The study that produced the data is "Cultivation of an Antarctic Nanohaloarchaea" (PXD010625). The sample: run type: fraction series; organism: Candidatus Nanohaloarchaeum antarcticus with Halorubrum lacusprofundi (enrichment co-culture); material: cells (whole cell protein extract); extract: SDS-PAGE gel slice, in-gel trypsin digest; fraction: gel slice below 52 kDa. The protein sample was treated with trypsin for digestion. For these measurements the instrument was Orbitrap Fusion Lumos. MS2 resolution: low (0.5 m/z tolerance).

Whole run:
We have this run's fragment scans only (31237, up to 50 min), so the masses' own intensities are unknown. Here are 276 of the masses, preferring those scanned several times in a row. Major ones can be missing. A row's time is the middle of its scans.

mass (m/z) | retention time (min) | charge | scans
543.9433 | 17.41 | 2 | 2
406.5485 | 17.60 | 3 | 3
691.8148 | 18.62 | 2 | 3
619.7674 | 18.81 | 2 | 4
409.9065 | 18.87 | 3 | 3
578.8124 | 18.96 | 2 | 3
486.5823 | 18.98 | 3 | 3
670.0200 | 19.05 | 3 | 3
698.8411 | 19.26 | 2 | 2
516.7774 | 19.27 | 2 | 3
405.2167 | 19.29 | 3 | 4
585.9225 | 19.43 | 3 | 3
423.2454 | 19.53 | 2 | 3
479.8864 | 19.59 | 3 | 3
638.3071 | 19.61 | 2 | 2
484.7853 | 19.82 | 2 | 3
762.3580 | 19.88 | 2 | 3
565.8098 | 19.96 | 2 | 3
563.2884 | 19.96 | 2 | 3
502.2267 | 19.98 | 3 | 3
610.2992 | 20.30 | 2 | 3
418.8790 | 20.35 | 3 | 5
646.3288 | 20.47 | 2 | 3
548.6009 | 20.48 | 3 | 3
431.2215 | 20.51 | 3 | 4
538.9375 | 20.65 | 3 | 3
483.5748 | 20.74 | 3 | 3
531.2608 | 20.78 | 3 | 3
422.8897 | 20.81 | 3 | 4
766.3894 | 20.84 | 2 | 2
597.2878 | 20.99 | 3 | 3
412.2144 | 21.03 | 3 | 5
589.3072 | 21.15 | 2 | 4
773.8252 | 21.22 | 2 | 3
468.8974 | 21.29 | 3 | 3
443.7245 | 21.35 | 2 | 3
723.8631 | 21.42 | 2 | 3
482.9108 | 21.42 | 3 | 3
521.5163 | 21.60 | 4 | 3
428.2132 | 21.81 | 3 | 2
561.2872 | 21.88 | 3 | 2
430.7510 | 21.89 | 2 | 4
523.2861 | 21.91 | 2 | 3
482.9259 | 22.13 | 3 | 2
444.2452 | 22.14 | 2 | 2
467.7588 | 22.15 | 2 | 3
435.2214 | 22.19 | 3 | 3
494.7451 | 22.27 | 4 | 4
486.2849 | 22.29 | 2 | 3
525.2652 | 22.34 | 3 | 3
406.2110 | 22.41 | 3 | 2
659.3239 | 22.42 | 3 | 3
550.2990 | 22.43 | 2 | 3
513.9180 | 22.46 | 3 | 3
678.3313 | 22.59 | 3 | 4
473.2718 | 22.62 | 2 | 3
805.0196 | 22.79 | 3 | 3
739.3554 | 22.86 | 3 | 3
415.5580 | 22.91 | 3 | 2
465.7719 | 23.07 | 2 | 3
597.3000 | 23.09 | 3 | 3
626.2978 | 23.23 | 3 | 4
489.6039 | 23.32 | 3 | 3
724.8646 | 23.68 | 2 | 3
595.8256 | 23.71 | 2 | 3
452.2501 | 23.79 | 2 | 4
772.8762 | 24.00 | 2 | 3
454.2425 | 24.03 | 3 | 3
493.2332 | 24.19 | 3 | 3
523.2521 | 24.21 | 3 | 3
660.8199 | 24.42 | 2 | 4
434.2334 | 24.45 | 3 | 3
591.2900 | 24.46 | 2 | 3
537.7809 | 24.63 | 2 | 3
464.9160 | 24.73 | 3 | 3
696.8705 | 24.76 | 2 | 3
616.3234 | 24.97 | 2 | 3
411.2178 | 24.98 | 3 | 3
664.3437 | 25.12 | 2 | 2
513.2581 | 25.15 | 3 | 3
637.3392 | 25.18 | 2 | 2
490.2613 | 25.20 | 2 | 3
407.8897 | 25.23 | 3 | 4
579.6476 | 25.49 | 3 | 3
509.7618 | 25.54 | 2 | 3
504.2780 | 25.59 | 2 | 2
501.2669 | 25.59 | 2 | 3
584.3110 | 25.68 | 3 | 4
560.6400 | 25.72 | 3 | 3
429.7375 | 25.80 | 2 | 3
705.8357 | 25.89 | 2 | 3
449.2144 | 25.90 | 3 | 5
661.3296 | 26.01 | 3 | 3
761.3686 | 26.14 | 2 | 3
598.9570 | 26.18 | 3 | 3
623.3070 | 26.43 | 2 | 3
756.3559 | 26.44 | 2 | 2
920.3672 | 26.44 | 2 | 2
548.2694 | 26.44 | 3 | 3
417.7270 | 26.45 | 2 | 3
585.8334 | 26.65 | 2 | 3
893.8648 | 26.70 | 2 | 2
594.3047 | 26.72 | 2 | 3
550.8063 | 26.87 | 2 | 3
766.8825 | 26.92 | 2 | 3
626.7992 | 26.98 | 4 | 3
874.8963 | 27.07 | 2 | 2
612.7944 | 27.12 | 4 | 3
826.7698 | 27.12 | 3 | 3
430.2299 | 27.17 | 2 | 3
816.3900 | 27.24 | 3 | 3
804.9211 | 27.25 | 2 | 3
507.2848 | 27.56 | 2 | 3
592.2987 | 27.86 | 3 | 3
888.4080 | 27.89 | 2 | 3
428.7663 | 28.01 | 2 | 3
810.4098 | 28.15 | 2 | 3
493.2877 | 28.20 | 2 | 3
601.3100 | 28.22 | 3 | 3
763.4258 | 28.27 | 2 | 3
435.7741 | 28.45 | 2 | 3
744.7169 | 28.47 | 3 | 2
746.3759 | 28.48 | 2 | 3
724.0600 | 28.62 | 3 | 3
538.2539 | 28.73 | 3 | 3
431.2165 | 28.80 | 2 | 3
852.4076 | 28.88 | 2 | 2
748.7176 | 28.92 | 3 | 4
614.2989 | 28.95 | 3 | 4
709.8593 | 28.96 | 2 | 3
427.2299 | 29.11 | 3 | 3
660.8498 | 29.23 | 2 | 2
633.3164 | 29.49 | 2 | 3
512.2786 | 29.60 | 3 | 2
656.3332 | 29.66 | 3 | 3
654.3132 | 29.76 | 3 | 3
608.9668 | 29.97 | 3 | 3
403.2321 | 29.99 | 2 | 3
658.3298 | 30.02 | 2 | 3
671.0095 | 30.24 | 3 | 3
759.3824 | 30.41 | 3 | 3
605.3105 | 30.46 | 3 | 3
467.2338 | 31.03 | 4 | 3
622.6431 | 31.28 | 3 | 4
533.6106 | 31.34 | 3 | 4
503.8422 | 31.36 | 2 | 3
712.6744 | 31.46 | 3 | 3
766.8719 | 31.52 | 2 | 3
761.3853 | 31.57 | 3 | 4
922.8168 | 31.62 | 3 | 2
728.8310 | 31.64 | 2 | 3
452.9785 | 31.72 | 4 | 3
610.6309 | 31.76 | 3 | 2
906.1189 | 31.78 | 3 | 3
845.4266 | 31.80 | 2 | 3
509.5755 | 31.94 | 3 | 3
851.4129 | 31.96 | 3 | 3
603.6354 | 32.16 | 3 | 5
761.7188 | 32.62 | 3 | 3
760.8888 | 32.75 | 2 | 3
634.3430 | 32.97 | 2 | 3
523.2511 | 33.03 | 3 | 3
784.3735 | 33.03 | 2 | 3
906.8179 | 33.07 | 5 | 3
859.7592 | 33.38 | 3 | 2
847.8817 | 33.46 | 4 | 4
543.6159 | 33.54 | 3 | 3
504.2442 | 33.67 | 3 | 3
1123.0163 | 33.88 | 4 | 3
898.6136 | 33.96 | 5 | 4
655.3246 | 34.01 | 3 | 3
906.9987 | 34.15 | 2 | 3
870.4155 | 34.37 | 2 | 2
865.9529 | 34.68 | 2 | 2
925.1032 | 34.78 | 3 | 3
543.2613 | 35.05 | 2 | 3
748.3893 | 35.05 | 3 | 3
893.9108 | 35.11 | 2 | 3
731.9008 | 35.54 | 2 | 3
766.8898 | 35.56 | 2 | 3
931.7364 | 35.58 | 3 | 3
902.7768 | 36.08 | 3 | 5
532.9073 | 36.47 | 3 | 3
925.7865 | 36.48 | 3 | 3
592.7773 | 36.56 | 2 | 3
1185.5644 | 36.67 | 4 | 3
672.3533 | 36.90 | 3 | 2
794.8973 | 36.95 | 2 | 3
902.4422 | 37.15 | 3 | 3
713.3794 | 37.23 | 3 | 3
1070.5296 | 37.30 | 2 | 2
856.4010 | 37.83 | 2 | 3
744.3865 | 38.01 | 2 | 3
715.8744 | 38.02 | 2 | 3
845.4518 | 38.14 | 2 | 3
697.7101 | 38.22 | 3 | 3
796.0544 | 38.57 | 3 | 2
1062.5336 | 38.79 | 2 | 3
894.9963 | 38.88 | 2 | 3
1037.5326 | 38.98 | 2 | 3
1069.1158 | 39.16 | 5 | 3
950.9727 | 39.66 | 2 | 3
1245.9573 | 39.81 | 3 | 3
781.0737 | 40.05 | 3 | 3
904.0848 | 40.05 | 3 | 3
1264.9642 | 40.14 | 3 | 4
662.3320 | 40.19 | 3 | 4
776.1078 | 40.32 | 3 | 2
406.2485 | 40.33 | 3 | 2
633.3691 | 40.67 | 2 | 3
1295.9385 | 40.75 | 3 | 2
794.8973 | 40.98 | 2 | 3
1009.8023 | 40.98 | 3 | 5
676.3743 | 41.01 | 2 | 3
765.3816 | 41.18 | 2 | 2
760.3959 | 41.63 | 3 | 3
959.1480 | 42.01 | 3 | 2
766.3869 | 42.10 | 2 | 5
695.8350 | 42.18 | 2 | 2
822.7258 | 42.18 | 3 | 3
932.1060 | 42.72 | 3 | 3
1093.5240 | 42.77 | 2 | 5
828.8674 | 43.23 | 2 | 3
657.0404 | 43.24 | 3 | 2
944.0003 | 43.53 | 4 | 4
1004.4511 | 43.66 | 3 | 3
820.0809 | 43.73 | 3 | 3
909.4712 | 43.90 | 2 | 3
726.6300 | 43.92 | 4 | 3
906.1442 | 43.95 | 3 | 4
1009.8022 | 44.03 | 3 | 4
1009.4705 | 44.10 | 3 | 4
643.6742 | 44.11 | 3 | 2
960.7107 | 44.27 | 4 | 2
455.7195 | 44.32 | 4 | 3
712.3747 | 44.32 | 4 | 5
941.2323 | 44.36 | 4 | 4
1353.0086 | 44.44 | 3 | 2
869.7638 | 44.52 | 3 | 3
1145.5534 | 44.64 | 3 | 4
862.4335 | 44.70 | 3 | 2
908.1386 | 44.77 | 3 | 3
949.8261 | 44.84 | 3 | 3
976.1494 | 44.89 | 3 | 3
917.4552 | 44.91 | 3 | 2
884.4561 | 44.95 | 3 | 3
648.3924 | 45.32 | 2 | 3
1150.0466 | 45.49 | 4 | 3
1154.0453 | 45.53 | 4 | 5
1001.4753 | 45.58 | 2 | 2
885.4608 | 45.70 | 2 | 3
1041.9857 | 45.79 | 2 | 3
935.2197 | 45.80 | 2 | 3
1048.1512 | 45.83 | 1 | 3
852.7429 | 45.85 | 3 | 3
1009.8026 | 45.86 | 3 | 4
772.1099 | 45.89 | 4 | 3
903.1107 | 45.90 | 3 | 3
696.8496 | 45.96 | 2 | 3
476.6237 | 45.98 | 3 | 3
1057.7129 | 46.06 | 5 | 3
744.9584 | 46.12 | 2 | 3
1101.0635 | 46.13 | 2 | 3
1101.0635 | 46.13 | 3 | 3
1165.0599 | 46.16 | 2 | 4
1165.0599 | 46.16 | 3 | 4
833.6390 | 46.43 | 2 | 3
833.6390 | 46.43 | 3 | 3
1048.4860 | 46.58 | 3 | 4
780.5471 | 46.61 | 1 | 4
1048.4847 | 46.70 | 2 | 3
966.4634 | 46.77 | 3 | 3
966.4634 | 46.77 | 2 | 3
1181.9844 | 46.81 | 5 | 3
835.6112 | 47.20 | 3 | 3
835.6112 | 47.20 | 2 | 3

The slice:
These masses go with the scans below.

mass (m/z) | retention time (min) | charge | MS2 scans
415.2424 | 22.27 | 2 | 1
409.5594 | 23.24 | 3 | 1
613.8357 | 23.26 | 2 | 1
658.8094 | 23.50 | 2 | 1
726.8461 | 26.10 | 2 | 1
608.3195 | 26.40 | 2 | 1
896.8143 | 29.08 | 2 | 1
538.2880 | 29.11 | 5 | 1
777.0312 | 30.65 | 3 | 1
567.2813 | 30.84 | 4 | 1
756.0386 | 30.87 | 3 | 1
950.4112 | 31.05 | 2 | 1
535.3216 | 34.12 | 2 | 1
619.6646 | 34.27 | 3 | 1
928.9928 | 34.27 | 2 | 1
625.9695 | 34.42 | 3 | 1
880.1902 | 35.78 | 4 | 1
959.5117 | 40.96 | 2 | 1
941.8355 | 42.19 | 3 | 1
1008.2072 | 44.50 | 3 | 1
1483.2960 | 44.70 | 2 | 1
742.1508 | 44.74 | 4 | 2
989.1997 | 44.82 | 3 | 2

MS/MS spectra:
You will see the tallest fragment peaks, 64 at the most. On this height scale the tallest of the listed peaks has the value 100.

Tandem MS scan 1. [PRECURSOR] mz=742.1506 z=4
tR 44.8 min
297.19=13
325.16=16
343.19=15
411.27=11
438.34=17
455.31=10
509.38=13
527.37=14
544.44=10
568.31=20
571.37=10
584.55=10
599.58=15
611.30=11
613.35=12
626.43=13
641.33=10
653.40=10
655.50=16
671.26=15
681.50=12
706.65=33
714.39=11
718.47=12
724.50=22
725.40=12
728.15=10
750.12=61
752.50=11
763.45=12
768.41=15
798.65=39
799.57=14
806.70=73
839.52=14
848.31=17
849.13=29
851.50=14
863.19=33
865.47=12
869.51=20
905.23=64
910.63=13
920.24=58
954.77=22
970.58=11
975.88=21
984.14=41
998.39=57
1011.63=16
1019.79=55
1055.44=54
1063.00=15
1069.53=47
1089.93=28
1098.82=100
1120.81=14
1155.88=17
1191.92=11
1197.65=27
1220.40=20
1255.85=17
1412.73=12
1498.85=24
Assigned peaks: y4 568.31; y5 +L 681.50; y6 +S 768.41; y7 +T 869.51; y8 +E 998.39; y9 +A 1069.53; y10 +K 1197.65; y10++ 599.58; y12++ +TL 706.65; y13 +S 1498.85; y13++ 750.12; y14++ +I 806.70; y15++ +L 863.19; y16++ +N 920.24; y17++ +Q 984.14; y18++ +A 1019.79; y19++ +A 1055.44; y20++ +S 1098.82; y22++ +SV 1191.92; y23++ +G 1220.40; y24++ +A 1255.85; b4 343.19; b6 +IA 527.37; b8 +GS 671.26; y7-H2O 851.50; b4-H2O 325.16; b5-H2O 438.34; b6-H2O 509.38; b8-H2O 653.40; b9-H2O 752.50; b10-H2O 839.52; b11-H2O 910.63
Peptide: GALTIAGSVSAAQNLISTLKAETSLYETR - confident

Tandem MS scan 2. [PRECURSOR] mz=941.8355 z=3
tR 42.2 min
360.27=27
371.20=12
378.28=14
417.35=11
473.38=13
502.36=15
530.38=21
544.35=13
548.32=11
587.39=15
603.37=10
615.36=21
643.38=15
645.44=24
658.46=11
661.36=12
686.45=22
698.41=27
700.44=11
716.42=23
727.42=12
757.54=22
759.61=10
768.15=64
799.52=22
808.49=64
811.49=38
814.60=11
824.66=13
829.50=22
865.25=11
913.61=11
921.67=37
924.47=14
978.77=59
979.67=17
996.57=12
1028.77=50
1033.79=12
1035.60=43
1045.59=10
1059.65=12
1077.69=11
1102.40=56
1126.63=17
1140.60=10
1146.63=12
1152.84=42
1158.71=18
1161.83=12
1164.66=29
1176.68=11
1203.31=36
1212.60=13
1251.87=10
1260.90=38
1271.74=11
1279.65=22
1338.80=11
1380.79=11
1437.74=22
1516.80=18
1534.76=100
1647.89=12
Assigned peaks: y5 544.35; y6 +T 645.44; y7 +Y 808.49; y8 +I 921.67; y10 +GG 1035.60; y11 +E 1164.66; y12 +D 1279.65; y13 +T 1380.79; y14 +G 1437.74; y15 +P 1534.76; y15++ 768.15; y16 +L 1647.89; y16++ 824.66; b3 +IYT 378.28; b10 1077.69; b11 +V 1176.68; b22++ 1140.60; y11-H2O 1146.63; y15-H2O 1516.80; b3-H2O 360.27; b4-H2O 473.38; b10-H2O 1059.65; b11-H2O 1158.71; b12-H2O 1271.74; y9 or y20-H2O++ 978.77
Peptide: IYTIPVYGLGVLPGTDEGGIYTLNAAR - confident

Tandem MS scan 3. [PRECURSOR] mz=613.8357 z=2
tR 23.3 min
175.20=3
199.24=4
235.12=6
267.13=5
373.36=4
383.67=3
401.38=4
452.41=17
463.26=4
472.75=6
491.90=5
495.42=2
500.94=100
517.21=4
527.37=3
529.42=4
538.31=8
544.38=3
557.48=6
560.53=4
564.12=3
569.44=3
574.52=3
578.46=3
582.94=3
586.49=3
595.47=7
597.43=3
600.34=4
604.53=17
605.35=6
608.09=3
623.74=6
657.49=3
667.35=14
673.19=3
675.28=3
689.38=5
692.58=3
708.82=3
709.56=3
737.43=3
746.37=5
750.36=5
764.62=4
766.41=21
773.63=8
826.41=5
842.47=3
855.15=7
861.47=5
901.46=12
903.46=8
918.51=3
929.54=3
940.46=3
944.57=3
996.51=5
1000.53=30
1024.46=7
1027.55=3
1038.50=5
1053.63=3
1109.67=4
Assigned peaks: y1 +R 175.20; y3 +PE 401.38; y4 +H 538.31; y5 +E 667.35; y6 +V 766.41; y7 +H 903.46; y7++ 452.41; y8 +P 1000.53; y8++ 500.94; b5 560.53; b6 +E 689.38; b7 +H 826.41; a2 199.24; prec-H2O++ 604.53
Peptide: LLPHVEHPER - confident

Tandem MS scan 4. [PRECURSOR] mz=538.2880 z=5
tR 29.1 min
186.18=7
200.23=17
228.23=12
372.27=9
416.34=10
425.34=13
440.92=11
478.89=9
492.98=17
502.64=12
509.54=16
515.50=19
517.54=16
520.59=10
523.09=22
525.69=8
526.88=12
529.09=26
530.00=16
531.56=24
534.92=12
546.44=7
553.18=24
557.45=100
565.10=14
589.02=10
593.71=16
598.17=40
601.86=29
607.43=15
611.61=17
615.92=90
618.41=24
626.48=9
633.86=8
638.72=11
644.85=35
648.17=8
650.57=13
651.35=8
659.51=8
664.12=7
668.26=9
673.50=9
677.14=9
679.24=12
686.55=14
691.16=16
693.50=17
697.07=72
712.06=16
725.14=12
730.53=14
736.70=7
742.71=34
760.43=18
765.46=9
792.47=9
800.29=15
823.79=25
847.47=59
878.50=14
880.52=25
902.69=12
Assigned peaks: y3 +HLR 425.34; y4 +Q 553.18; y8 880.52; y9++ +H 509.54; y13++ 725.14; y19+++ 697.07; b2 +NL 228.23; b12++ 693.50; b14++ +VN 800.29; b15+++ +A 557.45; a2 200.23; y11++ or y16+++ 601.86; y20+++ or b13++ 742.71
Peptide: NLAYHGIDRVVFVNAHGGNVQHLR via the M+1 peak - confident

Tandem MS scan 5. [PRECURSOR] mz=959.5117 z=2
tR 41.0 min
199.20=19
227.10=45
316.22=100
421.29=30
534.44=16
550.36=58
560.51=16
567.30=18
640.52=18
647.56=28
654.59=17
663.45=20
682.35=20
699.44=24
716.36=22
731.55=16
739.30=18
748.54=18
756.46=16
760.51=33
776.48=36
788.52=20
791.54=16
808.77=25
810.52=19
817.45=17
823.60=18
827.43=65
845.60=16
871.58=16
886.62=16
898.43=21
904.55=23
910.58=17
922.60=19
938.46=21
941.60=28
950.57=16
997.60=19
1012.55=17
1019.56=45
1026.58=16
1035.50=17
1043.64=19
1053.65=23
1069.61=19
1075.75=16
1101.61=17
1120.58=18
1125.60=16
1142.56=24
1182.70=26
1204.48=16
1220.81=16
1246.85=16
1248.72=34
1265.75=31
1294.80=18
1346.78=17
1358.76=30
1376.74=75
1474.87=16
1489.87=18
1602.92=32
Assigned peaks: y3 +PEA 316.22; y7 788.52; y11 1142.56; b2 +LL 227.10; b4 +PP 421.29; b5 +L 534.44; b6 +I 647.56; b7 +E 776.48; b10 +PLG 1043.64; b13 +SDT 1346.78; b14 +Q 1474.87; b15 +Q 1602.92; a2 199.20; a7 748.54; a8 845.60; prec-H2O++ 950.57
Peptide: LLPPLIEPLGSDTQQPEA - fairly confident

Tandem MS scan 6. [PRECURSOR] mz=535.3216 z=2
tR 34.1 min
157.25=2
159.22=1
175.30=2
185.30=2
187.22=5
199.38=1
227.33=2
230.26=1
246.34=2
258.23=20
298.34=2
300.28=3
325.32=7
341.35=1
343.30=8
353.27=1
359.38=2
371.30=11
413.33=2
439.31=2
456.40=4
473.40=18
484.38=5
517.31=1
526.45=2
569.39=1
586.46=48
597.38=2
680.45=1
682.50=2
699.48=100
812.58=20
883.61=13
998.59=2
Assigned peaks: y3 +IAR 359.38; y4 +N 473.40; y5 +I 586.46; y6 +L 699.48; y7 +I 812.58; y8 +A 883.61; y9 +D 998.59; b2 +AD 187.22; b3 +A 258.23; b4 +I 371.30; b5 +L 484.38; y1-H2O 157.25; a3 230.26; a4 343.30
Peptide: ADAILINIAR - confident

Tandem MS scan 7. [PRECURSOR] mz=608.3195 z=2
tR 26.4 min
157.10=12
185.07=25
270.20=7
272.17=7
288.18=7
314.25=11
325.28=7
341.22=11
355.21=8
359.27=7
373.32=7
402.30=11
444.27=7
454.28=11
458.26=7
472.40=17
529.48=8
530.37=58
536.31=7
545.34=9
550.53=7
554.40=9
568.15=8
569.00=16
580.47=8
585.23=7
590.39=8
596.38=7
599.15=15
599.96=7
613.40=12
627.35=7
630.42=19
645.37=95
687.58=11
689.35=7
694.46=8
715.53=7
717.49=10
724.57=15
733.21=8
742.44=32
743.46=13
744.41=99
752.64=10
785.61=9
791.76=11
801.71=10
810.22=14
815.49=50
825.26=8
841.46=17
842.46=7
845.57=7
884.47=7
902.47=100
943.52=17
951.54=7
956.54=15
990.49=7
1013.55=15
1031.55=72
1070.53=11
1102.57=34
Assigned peaks: y3 +INR 402.30; y5 +GA 530.37; y6 +D 645.37; y7 +V 744.41; y8 +A 815.49; y9 +S 902.47; y10 +E 1031.55; y11 +A 1102.57; b2 +LA 185.07; b3 +E 314.25; b5 +SA 472.40; y2-NH3 272.17; y6-H2O 627.35; y9-H2O 884.47; b5-H2O 454.28; a4 373.32; a5 444.27; y1-H2O or a2 157.10; y10-H2O or a11 1013.55
Peptide: LAESAVDGAINR - confident

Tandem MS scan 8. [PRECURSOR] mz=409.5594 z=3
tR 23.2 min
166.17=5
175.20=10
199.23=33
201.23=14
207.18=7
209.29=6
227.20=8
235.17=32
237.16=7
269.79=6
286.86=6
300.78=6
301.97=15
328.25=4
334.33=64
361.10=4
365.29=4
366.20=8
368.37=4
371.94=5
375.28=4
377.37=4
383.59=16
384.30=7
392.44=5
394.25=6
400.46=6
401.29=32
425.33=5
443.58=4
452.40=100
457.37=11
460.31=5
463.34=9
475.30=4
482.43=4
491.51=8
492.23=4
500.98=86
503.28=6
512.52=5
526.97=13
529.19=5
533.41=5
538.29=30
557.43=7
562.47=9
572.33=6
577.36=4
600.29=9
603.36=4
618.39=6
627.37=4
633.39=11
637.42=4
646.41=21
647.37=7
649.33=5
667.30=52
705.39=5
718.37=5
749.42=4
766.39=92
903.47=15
Same neutral mass as scan 3, in a different charge state and at about the same time. Recurring here: that scan's y1, y3, y4, y5, y6, y7, y7++ and y8++.
Assigned peaks: y1 +R 175.20; y3 +PE 401.29; y3++ 201.23; y4 +H 538.29; y5 +E 667.30; y5++ 334.33; y6 +V 766.39; y6++ 383.59; y7 +H 903.47; y7++ 452.40; y7+++ 301.97; y8++ +P 500.98; y9++ +L 557.43; b2 +LL 227.20; b9++ 526.97; y5-H2O 649.33; a2 199.23
Peptide: LLPHVEHPER - confident

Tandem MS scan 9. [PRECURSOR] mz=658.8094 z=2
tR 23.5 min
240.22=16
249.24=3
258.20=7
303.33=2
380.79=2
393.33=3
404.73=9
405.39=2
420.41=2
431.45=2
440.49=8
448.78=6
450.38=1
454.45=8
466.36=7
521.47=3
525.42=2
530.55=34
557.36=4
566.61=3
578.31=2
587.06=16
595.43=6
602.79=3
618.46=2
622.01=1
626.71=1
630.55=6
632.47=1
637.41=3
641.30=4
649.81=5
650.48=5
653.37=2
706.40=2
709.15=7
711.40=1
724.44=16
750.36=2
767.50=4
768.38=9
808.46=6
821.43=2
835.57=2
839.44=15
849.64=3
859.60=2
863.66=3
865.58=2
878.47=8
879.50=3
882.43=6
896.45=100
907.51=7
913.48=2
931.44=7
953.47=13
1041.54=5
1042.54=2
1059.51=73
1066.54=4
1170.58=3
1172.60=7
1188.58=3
Assigned peaks: y3 +YRK 466.36; y4 +E 595.43; y5 +E 724.44; y6 +D 839.44; y7 +G 896.45; y7++ 448.78; y8 +Y 1059.51; y8++ 530.55; y9 +L 1172.60; y9++ 587.06; b3 +GSL 258.20; b10 1170.58; y5-H2O 706.40; y6-H2O 821.43; y7-H2O 878.47; y8-H2O 1041.54; b3-H2O 240.22; a4 393.33; prec-H2O++ 649.81
Peptide: GSLYGDEEYRK - confident

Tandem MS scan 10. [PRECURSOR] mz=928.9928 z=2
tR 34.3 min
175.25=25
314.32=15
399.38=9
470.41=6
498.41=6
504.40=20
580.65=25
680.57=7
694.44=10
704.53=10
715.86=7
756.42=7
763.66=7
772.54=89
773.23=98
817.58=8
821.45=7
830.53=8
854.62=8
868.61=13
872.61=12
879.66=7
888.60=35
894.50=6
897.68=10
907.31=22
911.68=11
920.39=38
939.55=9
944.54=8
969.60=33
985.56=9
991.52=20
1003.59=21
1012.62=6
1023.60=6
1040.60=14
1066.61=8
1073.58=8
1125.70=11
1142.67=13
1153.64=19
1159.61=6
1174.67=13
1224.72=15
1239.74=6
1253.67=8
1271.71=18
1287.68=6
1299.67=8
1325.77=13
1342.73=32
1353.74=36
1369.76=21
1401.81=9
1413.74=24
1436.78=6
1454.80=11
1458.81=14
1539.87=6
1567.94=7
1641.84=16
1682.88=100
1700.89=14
Assigned peaks: y1 +R 175.25; y4 +TID 504.40; y6 +AE 704.53; y7 +L 817.58; y8 +A 888.60; y9 +D 1003.59; y10 +R 1159.61; y10++ 580.65; y13++ +AAE 715.86; y14++ +L 772.54; y16++ +VD 879.66; b3 +VVD 314.32; b5 +LA 498.41; b8 +AER 854.62; b9 +D 969.60; b10 +A 1040.60; b11 +L 1153.64; b12 +A 1224.72; b13 +E 1353.74; b14 +T 1454.80; b15 +I 1567.94; b16 +D 1682.88; y9-H2O 985.56; y10-NH3 1142.67; y11-NH3 1271.71; y12-NH3 1342.73; y13-NH3 1413.74; y14-H2O++ 763.66; y15-NH3 1641.84; b10-NH3 1023.60; b14-H2O 1436.78; a4 399.38; a5 470.41; a10 1012.62; a11 1125.70; a13 1325.77; a15 1539.87; prec-H2O++ 920.39
Peptide: VVDLAAERDALAETIDR - confident

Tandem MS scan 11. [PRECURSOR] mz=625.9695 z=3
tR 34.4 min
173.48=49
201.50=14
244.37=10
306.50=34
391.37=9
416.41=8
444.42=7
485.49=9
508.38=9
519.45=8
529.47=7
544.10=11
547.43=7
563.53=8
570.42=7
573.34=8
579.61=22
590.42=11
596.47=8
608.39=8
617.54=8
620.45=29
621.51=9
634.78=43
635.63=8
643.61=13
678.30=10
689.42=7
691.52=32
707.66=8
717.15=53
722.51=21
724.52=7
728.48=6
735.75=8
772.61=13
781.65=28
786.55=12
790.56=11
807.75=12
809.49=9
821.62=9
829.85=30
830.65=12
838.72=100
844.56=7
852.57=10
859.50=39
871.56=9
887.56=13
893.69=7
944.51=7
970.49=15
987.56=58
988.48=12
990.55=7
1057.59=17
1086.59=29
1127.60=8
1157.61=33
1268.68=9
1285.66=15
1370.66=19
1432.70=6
Assigned peaks: y4 508.38; y6 +TL 722.51; y7 +H 859.50; y8 +Q 987.56; y9 +V 1086.59; y9++ 544.10; y10 +A 1157.61; y10++ 579.61; y11 +Q 1285.66; y11++ 643.61; y12 +F 1432.70; y12++ 717.15; y13++ +E 781.65; y14++ +N 838.72; b4 444.42; b7 +FQA 790.56; b13++ 728.48; y8-NH3 970.49; y8-H2O++ 485.49; y10-H2O++ 570.42; y11-NH3 1268.68; y13-H2O++ 772.61; b5-H2O 573.34; y8 13C 988.48
Peptide: TVNEFQAVQHTLSDMR - confident

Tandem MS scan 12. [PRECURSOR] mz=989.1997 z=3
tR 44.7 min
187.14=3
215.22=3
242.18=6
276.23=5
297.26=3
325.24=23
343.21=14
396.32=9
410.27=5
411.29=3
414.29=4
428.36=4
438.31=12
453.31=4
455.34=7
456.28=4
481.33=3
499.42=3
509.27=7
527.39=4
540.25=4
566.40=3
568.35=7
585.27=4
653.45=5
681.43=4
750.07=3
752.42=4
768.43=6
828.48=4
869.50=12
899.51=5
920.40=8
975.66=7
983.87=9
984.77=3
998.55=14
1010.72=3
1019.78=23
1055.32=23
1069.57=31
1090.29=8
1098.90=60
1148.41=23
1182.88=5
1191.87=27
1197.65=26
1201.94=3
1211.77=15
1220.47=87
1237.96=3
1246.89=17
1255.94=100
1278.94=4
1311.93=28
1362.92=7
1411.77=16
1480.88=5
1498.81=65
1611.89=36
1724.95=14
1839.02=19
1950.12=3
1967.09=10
Same neutral mass as scan 1, in a different charge state and at about the same time. The peaks in common include scan 1's y13++, y16++, y18++, y19++, y20++, y22++, y23++ and y24++.
Assigned peaks: y2 +TR 276.23; y4 +YE 568.35; y5 +L 681.43; y6 +S 768.43; y7 +T 869.50; y8 +E 998.55; y9 +A 1069.57; y10 +K 1197.65; y12 +TL 1411.77; y13 +S 1498.81; y13++ 750.07; y14 +I 1611.89; y15 +L 1724.95; y16 +N 1839.02; y16++ 920.40; y17 +Q 1967.09; y18++ +A 1019.78; y19++ +A 1055.32; y20++ +S 1098.90; y21++ +V 1148.41; y22++ +S 1191.87; y23++ +G 1220.47; y24++ +A 1255.94; y25++ +I 1311.93; y26++ +T 1362.92; b3 +GAL 242.18; b4 +T 343.21; b6 +IA 527.39; b18++ 828.48; y13-H2O 1480.88; y18-H2O++ 1010.72; y24-H2O++ 1246.89; b4-H2O 325.24; b5-H2O 438.31; b6-H2O 509.27; b7-H2O 566.40; b8-H2O 653.45; b9-H2O 752.42; a5 428.36; a6 499.42
Peptide: GALTIAGSVSAAQNLISTLKAETSLYETR - confident

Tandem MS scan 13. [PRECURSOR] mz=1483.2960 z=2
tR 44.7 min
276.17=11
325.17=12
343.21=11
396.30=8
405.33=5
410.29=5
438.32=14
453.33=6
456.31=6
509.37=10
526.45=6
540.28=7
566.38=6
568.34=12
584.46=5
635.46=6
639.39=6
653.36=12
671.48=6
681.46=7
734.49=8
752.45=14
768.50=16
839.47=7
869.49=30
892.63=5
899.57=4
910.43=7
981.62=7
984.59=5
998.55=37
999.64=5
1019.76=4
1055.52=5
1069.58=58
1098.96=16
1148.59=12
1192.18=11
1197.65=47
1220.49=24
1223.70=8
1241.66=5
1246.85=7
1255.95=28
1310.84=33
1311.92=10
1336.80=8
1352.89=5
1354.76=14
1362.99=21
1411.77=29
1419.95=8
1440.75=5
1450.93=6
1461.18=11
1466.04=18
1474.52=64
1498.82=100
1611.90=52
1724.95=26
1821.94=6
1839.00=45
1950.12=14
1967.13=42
Same neutral mass as scan 12, at another charge and at about the same time. The peaks in common include scan 12's y16, y17, y18++, y20++, y21++, y23++, y24++ and y26++.
Assigned peaks: y2 +TR 276.17; y3 +E 405.33; y4 +Y 568.34; y5 +L 681.46; y6 +S 768.50; y7 +T 869.49; y8 +E 998.55; y9 +A 1069.58; y10 +K 1197.65; y11 +L 1310.84; y12 +T 1411.77; y13 +S 1498.82; y14 +I 1611.90; y15 +L 1724.95; y16 +N 1839.00; y17 +Q 1967.13; y18++ +A 1019.76; y20++ +SA 1098.96; y21++ +V 1148.59; y23++ +GS 1220.49; y24++ +A 1255.95; y26++ +TI 1362.99; b4 343.21; b5 +I 456.31; b7 +AG 584.46; b8 +S 671.48; b12 999.64; b14 +QN 1241.66; b15 +L 1354.76; y16-NH3 1821.94; y24-H2O++ 1246.85; b4-H2O 325.17; b5-H2O 438.32; b6-H2O 509.37; b7-H2O 566.38; b8-H2O 653.36; b9-H2O 752.45; b10-H2O 839.47; b11-H2O 910.43; b12-H2O 981.62; b14-H2O 1223.70; b15-H2O 1336.80; b16-NH3 1450.93; b21-H2O 1950.12; prec-H2O++ 1474.52; y11 13C 1311.92
Peptide: GALTIAGSVSAAQNLISTLKAETSLYETR - confident

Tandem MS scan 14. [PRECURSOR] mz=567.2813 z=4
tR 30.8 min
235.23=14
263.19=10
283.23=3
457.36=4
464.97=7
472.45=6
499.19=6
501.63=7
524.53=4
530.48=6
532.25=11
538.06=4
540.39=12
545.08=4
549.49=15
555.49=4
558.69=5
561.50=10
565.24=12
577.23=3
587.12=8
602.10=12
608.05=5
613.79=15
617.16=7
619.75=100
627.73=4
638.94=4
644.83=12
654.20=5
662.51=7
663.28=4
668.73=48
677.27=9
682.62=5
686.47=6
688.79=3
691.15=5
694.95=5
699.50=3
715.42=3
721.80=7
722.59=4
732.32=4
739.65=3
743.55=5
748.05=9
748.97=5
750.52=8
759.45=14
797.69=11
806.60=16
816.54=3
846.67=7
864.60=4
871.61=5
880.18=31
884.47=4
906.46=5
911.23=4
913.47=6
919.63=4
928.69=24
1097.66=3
Assigned peaks: y5 530.48; y7 +DS 732.32; y8 +N 846.67; y11 +PGP 1097.66; y11++ 549.49; y12++ +E 613.79; y16++ 806.60; y17++ +F 880.18; y17+++ 587.12; y18++ +P 928.69; y18+++ 619.75; y19+++ +F 668.73; b2 +VY 263.19; y7-NH3 715.42; y11-H2O++ 540.39; y16-H2O++ 797.69; a2 235.23
Peptide: VYFPFDGRGEPGPNDSGLGRK via the M+1 peak - confident

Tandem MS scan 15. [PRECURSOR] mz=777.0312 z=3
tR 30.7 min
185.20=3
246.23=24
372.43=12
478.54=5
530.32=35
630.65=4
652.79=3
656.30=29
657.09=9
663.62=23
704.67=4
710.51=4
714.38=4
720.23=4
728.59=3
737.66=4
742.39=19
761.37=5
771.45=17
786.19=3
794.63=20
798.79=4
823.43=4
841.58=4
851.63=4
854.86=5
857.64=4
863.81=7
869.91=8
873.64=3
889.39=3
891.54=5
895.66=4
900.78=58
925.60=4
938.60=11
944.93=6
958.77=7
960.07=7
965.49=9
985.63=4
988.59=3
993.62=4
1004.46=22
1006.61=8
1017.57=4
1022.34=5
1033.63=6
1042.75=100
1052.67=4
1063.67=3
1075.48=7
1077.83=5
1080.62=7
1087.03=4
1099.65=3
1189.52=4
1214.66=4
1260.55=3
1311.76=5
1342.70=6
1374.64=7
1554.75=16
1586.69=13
Assigned peaks: y2 +AR 246.23; y6++ 372.43; y12++ 663.62; y14++ +FD 794.63; y16++ +PD 900.78; b4 530.32; b6 +PD 742.39; b7 +F 889.39; b8 +D 1004.46; b9 +A 1075.48; b10 +N 1189.52; b11 +A 1260.55; b12 +N 1374.64; b14 +PD 1586.69; b18++ 1042.75; y8-NH3 938.60; y9-NH3 1052.67; y16-H2O++ 891.54; b18-H2O++ 1033.63; a6 714.38; prec-H2O+++ 771.45
Peptide: [+42.0106]-SREDPDFDANANPDLLRDAR - confident

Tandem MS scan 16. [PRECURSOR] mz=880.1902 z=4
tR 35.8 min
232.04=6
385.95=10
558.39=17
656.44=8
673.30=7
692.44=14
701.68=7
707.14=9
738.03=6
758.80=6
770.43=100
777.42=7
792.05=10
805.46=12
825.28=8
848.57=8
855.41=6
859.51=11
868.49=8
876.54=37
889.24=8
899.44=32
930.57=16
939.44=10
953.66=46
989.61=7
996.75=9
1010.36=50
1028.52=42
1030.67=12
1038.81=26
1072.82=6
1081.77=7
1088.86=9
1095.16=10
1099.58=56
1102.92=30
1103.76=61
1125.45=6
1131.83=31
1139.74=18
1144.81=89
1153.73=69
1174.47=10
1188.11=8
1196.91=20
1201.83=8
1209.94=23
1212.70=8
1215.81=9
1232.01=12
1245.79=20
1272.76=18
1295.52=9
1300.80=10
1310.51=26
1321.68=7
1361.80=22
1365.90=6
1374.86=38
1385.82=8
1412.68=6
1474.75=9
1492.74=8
Assigned peaks: y2 +GR 232.04; y5 +QVV 558.39; y6 +D 673.30; y7 +P 770.43; y7++ 385.95; y8 +E 899.44; y9 +E 1028.52; y10 +A 1099.58; y20++ 1144.81; y23++ +PEQ 1321.68; b5 692.44; b6 +L 805.46; b7 +A 876.54; b12 1492.74; b14++ +RQ 889.24; b15++ +E 953.66; b16++ +L 1010.36; b17++ +G 1038.81; b18++ +E 1102.92; b19++ +T 1153.73; b21++ +LA 1245.79; b22++ +E 1310.51; b23++ +E 1374.86; y6-NH3 656.44; b7-NH3 859.51; b12-H2O 1474.75; b23-H2O++ 1365.90; a6 777.42
Peptide: RWYSVLAPEQFDRQELGETLAEEPDQVVGR - confident

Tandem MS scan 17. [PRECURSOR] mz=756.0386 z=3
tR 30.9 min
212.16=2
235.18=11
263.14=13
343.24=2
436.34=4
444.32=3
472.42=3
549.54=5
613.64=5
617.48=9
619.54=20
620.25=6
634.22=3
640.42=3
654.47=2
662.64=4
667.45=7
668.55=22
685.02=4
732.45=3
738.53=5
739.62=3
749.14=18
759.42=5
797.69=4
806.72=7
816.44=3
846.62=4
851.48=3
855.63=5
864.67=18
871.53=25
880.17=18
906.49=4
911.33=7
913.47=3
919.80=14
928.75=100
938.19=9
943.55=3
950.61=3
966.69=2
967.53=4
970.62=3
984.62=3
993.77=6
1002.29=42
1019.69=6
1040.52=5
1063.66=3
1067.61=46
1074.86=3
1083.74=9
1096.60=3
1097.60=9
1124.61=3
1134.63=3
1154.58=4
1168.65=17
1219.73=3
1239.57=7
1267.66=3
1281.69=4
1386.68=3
Assigned peaks: y6 617.48; y7 +D 732.45; y8 +N 846.62; y9 +P 943.55; y9++ 472.42; y11 +PG 1097.60; y11++ 549.54; y15++ 749.14; y16++ +D 806.72; y17++ +F 880.17; y18++ +P 928.75; y18+++ 619.54; y19++ +F 1002.29; y19+++ 668.55; y20++ +Y 1083.74; b2 +VY 263.14; b5 +FPF 654.47; b10 1168.65; y3-NH3 343.24; y18-H2O++ 919.80; a2 235.18
Peptide: VYFPFDGRGEPGPNDSGLGRK via the M+1 peak - confident

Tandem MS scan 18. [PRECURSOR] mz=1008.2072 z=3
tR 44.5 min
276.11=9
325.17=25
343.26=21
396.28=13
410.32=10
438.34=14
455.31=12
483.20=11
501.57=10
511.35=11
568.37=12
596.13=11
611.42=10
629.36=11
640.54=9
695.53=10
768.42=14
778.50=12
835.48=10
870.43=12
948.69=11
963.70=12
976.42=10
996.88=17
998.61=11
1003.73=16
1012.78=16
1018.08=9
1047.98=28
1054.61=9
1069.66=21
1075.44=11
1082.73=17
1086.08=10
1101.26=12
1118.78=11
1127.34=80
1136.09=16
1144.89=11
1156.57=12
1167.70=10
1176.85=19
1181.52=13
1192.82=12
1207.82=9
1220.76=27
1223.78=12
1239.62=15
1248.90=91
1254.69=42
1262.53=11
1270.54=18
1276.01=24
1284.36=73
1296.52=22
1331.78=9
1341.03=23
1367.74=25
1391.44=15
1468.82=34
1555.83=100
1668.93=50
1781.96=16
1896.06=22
Compared with scan 13, the neutral mass is about 57.02 Da heavier. Recurring here: scan 13's b4, y2, y4, y6, y8 and y9. Moved by the same mass: that scan's y10 to 1254.69, y11 to 1367.74, y12 to 1468.82, y13 to 1555.83, y14 to 1668.93.
Assigned peaks: y2 +TR 276.11; y4 +YE 568.37; y6 +SL 768.42; y8 +ET 998.61; y9 +A 1069.66; y10 +K[+57.0215] 1254.69; y11 +L 1367.74; y12 +T 1468.82; y13 +S 1555.83; y14 +I 1668.93; y15 +L 1781.96; y16 +N 1896.06; y16++ 948.69; y17++ +Q 1012.78; y18++ +A 1047.98; y20++ +SA 1127.34; y21++ +V 1176.85; y23++ +GS 1248.90; y24++ +A 1284.36; y25++ +I 1341.03; y26++ +T 1391.44; b4 343.26; y17-H2O++ 1003.73; y21-H2O++ 1167.70; y25-H2O++ 1331.78; b4-H2O 325.17; b5-H2O 438.34
Peptide: GALTIAGSVSAAQNLISTLK[+57.0215]AETSLYETR - fairly confident; else GALTIAGSVSAAQNLISTLKAE[+57.0215]TSLYETR - doubtful
Localization is not certain.

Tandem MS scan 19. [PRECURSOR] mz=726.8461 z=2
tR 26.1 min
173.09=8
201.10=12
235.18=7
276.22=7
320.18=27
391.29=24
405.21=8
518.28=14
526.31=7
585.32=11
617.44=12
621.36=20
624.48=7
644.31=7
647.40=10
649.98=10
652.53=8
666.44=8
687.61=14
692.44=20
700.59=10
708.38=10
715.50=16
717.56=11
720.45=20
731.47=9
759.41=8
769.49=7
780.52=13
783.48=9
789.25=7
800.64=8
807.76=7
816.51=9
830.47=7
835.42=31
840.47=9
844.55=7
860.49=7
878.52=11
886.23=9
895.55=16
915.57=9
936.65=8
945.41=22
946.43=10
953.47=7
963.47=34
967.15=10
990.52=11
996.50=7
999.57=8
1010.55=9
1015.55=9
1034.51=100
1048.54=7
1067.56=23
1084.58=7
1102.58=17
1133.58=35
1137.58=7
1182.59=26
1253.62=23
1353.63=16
Assigned peaks: y2 +EK 276.22; y5 +TED 621.36; y6 +V 720.45; y7 +D 835.42; y8 +Q 963.47; y9 +A 1034.51; y10 +V 1133.58; y12 +GY 1353.63; b3 +VGY 320.18; y8-H2O 945.41; b9-H2O 915.57; y3 or a4 391.29
Peptide: VGYVAQDVTEDEK - confident

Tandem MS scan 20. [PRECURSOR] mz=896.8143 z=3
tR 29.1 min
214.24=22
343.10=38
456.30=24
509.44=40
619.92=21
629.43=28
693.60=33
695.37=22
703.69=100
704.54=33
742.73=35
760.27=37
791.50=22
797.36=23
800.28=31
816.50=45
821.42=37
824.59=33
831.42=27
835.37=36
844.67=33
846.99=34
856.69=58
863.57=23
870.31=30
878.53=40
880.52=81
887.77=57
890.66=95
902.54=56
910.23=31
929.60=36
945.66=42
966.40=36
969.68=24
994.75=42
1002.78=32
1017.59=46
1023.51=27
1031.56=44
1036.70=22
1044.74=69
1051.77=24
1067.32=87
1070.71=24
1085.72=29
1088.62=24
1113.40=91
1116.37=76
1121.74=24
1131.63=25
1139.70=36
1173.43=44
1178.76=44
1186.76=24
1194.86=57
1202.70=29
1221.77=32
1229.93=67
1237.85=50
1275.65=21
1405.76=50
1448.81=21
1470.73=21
Assigned peaks: y8 880.52; y9 +H 1017.59; y9++ 509.44; y10 +A 1088.62; y11 +N 1202.70; y13 +FV 1448.81; y19++ 1044.74; y20++ +H 1113.40; y21++ +Y 1194.86; y22++ +A 1229.93; b10 1139.70; b11++ +V 619.92; b12++ +F 693.60; b14++ +VN 800.28; b15++ +A 835.37; b21++ 1131.63; y8-NH3 863.57; y10-H2O 1070.71; b9-NH3 1023.51; y20+++ or b13++ 742.73
Peptide: NLAYHGIDRVVFVNAHGGNVQHLR via the M+2 peak - fairly confident

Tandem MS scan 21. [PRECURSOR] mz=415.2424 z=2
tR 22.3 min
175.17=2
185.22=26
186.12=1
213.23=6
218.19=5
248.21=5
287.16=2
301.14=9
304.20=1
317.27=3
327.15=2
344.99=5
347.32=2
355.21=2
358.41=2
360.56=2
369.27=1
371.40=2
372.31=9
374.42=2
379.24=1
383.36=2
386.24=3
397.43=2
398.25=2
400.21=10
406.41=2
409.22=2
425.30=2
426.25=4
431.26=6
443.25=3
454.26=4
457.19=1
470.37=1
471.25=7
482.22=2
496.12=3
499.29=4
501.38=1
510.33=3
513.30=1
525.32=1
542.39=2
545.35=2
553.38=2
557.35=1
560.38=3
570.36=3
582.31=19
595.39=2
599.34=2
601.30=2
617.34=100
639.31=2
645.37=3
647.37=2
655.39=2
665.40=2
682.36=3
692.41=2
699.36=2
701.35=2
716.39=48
Assigned peaks: y2 +AK 218.19; y3 +V 317.27; y4 +N 431.26; y5 +E 560.38; y6 +G 617.34; y7 +V 716.39; b2 +IV 213.23; y6-H2O 599.34; y7-NH3 699.36; b6-NH3 595.39; a2 185.22
Peptide: IVGENVAK - fairly confident

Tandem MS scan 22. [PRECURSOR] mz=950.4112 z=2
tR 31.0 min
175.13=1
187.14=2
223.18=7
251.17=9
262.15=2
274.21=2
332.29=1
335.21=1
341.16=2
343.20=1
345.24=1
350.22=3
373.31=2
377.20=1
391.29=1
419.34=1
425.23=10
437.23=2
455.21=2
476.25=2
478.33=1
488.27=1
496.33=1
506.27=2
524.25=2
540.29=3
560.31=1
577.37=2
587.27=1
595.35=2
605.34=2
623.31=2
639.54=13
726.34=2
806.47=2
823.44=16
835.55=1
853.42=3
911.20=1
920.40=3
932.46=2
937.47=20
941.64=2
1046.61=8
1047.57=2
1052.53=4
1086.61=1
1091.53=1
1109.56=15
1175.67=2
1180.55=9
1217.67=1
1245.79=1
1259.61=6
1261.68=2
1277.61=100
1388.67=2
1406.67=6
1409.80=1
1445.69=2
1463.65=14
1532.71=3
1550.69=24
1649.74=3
Assigned peaks: y1 +R 175.13; y3 +YS 425.23; y4 +D 540.29; y5 +W 726.34; y6 +P 823.44; y7 +N 937.47; y8 +D 1052.53; y9 +G 1109.56; y10 +A 1180.55; y11 +P 1277.61; y11++ 639.54; y12 +E 1406.67; y13 +G 1463.65; y14 +S 1550.69; y15 +V 1649.74; b2 +SY 251.17; b3 +V 350.22; b4 +S 437.23; y7-NH3 920.40; y11-H2O 1259.61; y14-H2O 1532.71; b6-H2O 605.34; a2 223.18; prec-H2O++ 941.64
Peptide: SYVSGEPAGDNPWDYSR - confident

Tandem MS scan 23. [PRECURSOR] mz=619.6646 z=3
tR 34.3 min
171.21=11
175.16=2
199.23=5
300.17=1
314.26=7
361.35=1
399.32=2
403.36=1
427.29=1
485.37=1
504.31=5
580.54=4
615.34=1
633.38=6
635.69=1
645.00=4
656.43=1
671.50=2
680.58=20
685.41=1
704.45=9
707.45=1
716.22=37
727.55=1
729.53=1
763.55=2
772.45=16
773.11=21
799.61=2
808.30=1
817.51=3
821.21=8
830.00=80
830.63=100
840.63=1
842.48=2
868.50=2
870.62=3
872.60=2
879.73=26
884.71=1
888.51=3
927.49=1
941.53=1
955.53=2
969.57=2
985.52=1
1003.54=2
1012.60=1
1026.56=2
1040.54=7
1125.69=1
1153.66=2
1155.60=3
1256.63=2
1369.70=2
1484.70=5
Same neutral mass as scan 10, at another charge and at about the same time. Shared peaks include that scan's y6, y7, y8, y9, y10++, y13++, y14++ and y16++.
Assigned peaks: y1 +R 175.16; y4 +TID 504.31; y5 +E 633.38; y6 +A 704.45; y7 +L 817.51; y8 +A 888.51; y9 +D 1003.54; y10++ +R 580.54; y11++ +E 645.00; y12++ +A 680.58; y13++ +A 716.22; y14++ +L 772.45; y15++ +D 830.00; y16++ +V 879.73; b2 +VV 199.23; b3 +D 314.26; b9 969.57; b10 +A 1040.54; b11 +L 1153.66; y15-H2O++ 821.21; a2 171.21; a4 399.32
Peptide: VVDLAAERDALAETIDR - confident

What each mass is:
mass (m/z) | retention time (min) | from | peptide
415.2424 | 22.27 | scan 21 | IVGENVAK
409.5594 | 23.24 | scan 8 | LLPHVEHPER
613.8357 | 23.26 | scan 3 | LLPHVEHPER
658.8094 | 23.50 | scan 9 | GSLYGDEEYRK
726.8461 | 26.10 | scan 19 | VGYVAQDVTEDEK
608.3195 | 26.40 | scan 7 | LAESAVDGAINR
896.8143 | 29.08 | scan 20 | NLAYHGIDRVVFVNAHGGNVQHLR via the M+2 peak
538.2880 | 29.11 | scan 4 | NLAYHGIDRVVFVNAHGGNVQHLR via the M+1 peak
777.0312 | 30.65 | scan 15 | [+42.0106]-SREDPDFDANANPDLLRDAR
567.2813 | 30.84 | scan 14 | VYFPFDGRGEPGPNDSGLGRK via the M+1 peak
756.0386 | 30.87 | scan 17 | VYFPFDGRGEPGPNDSGLGRK via the M+1 peak
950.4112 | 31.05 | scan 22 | SYVSGEPAGDNPWDYSR
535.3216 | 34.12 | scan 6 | ADAILINIAR
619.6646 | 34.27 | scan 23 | VVDLAAERDALAETIDR
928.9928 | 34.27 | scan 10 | VVDLAAERDALAETIDR
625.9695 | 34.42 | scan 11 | TVNEFQAVQHTLSDMR
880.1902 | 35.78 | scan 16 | RWYSVLAPEQFDRQELGETLAEEPDQVVGR
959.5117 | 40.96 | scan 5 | LLPPLIEPLGSDTQQPEA
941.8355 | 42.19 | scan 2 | IYTIPVYGLGVLPGTDEGGIYTLNAAR
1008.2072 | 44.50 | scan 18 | GALTIAGSVSAAQNLISTLK[+57.0215]AETSLYETR (site uncertain)
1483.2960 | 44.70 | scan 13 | GALTIAGSVSAAQNLISTLKAETSLYETR
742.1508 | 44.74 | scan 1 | GALTIAGSVSAAQNLISTLKAETSLYETR
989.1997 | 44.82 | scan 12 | GALTIAGSVSAAQNLISTLKAETSLYETR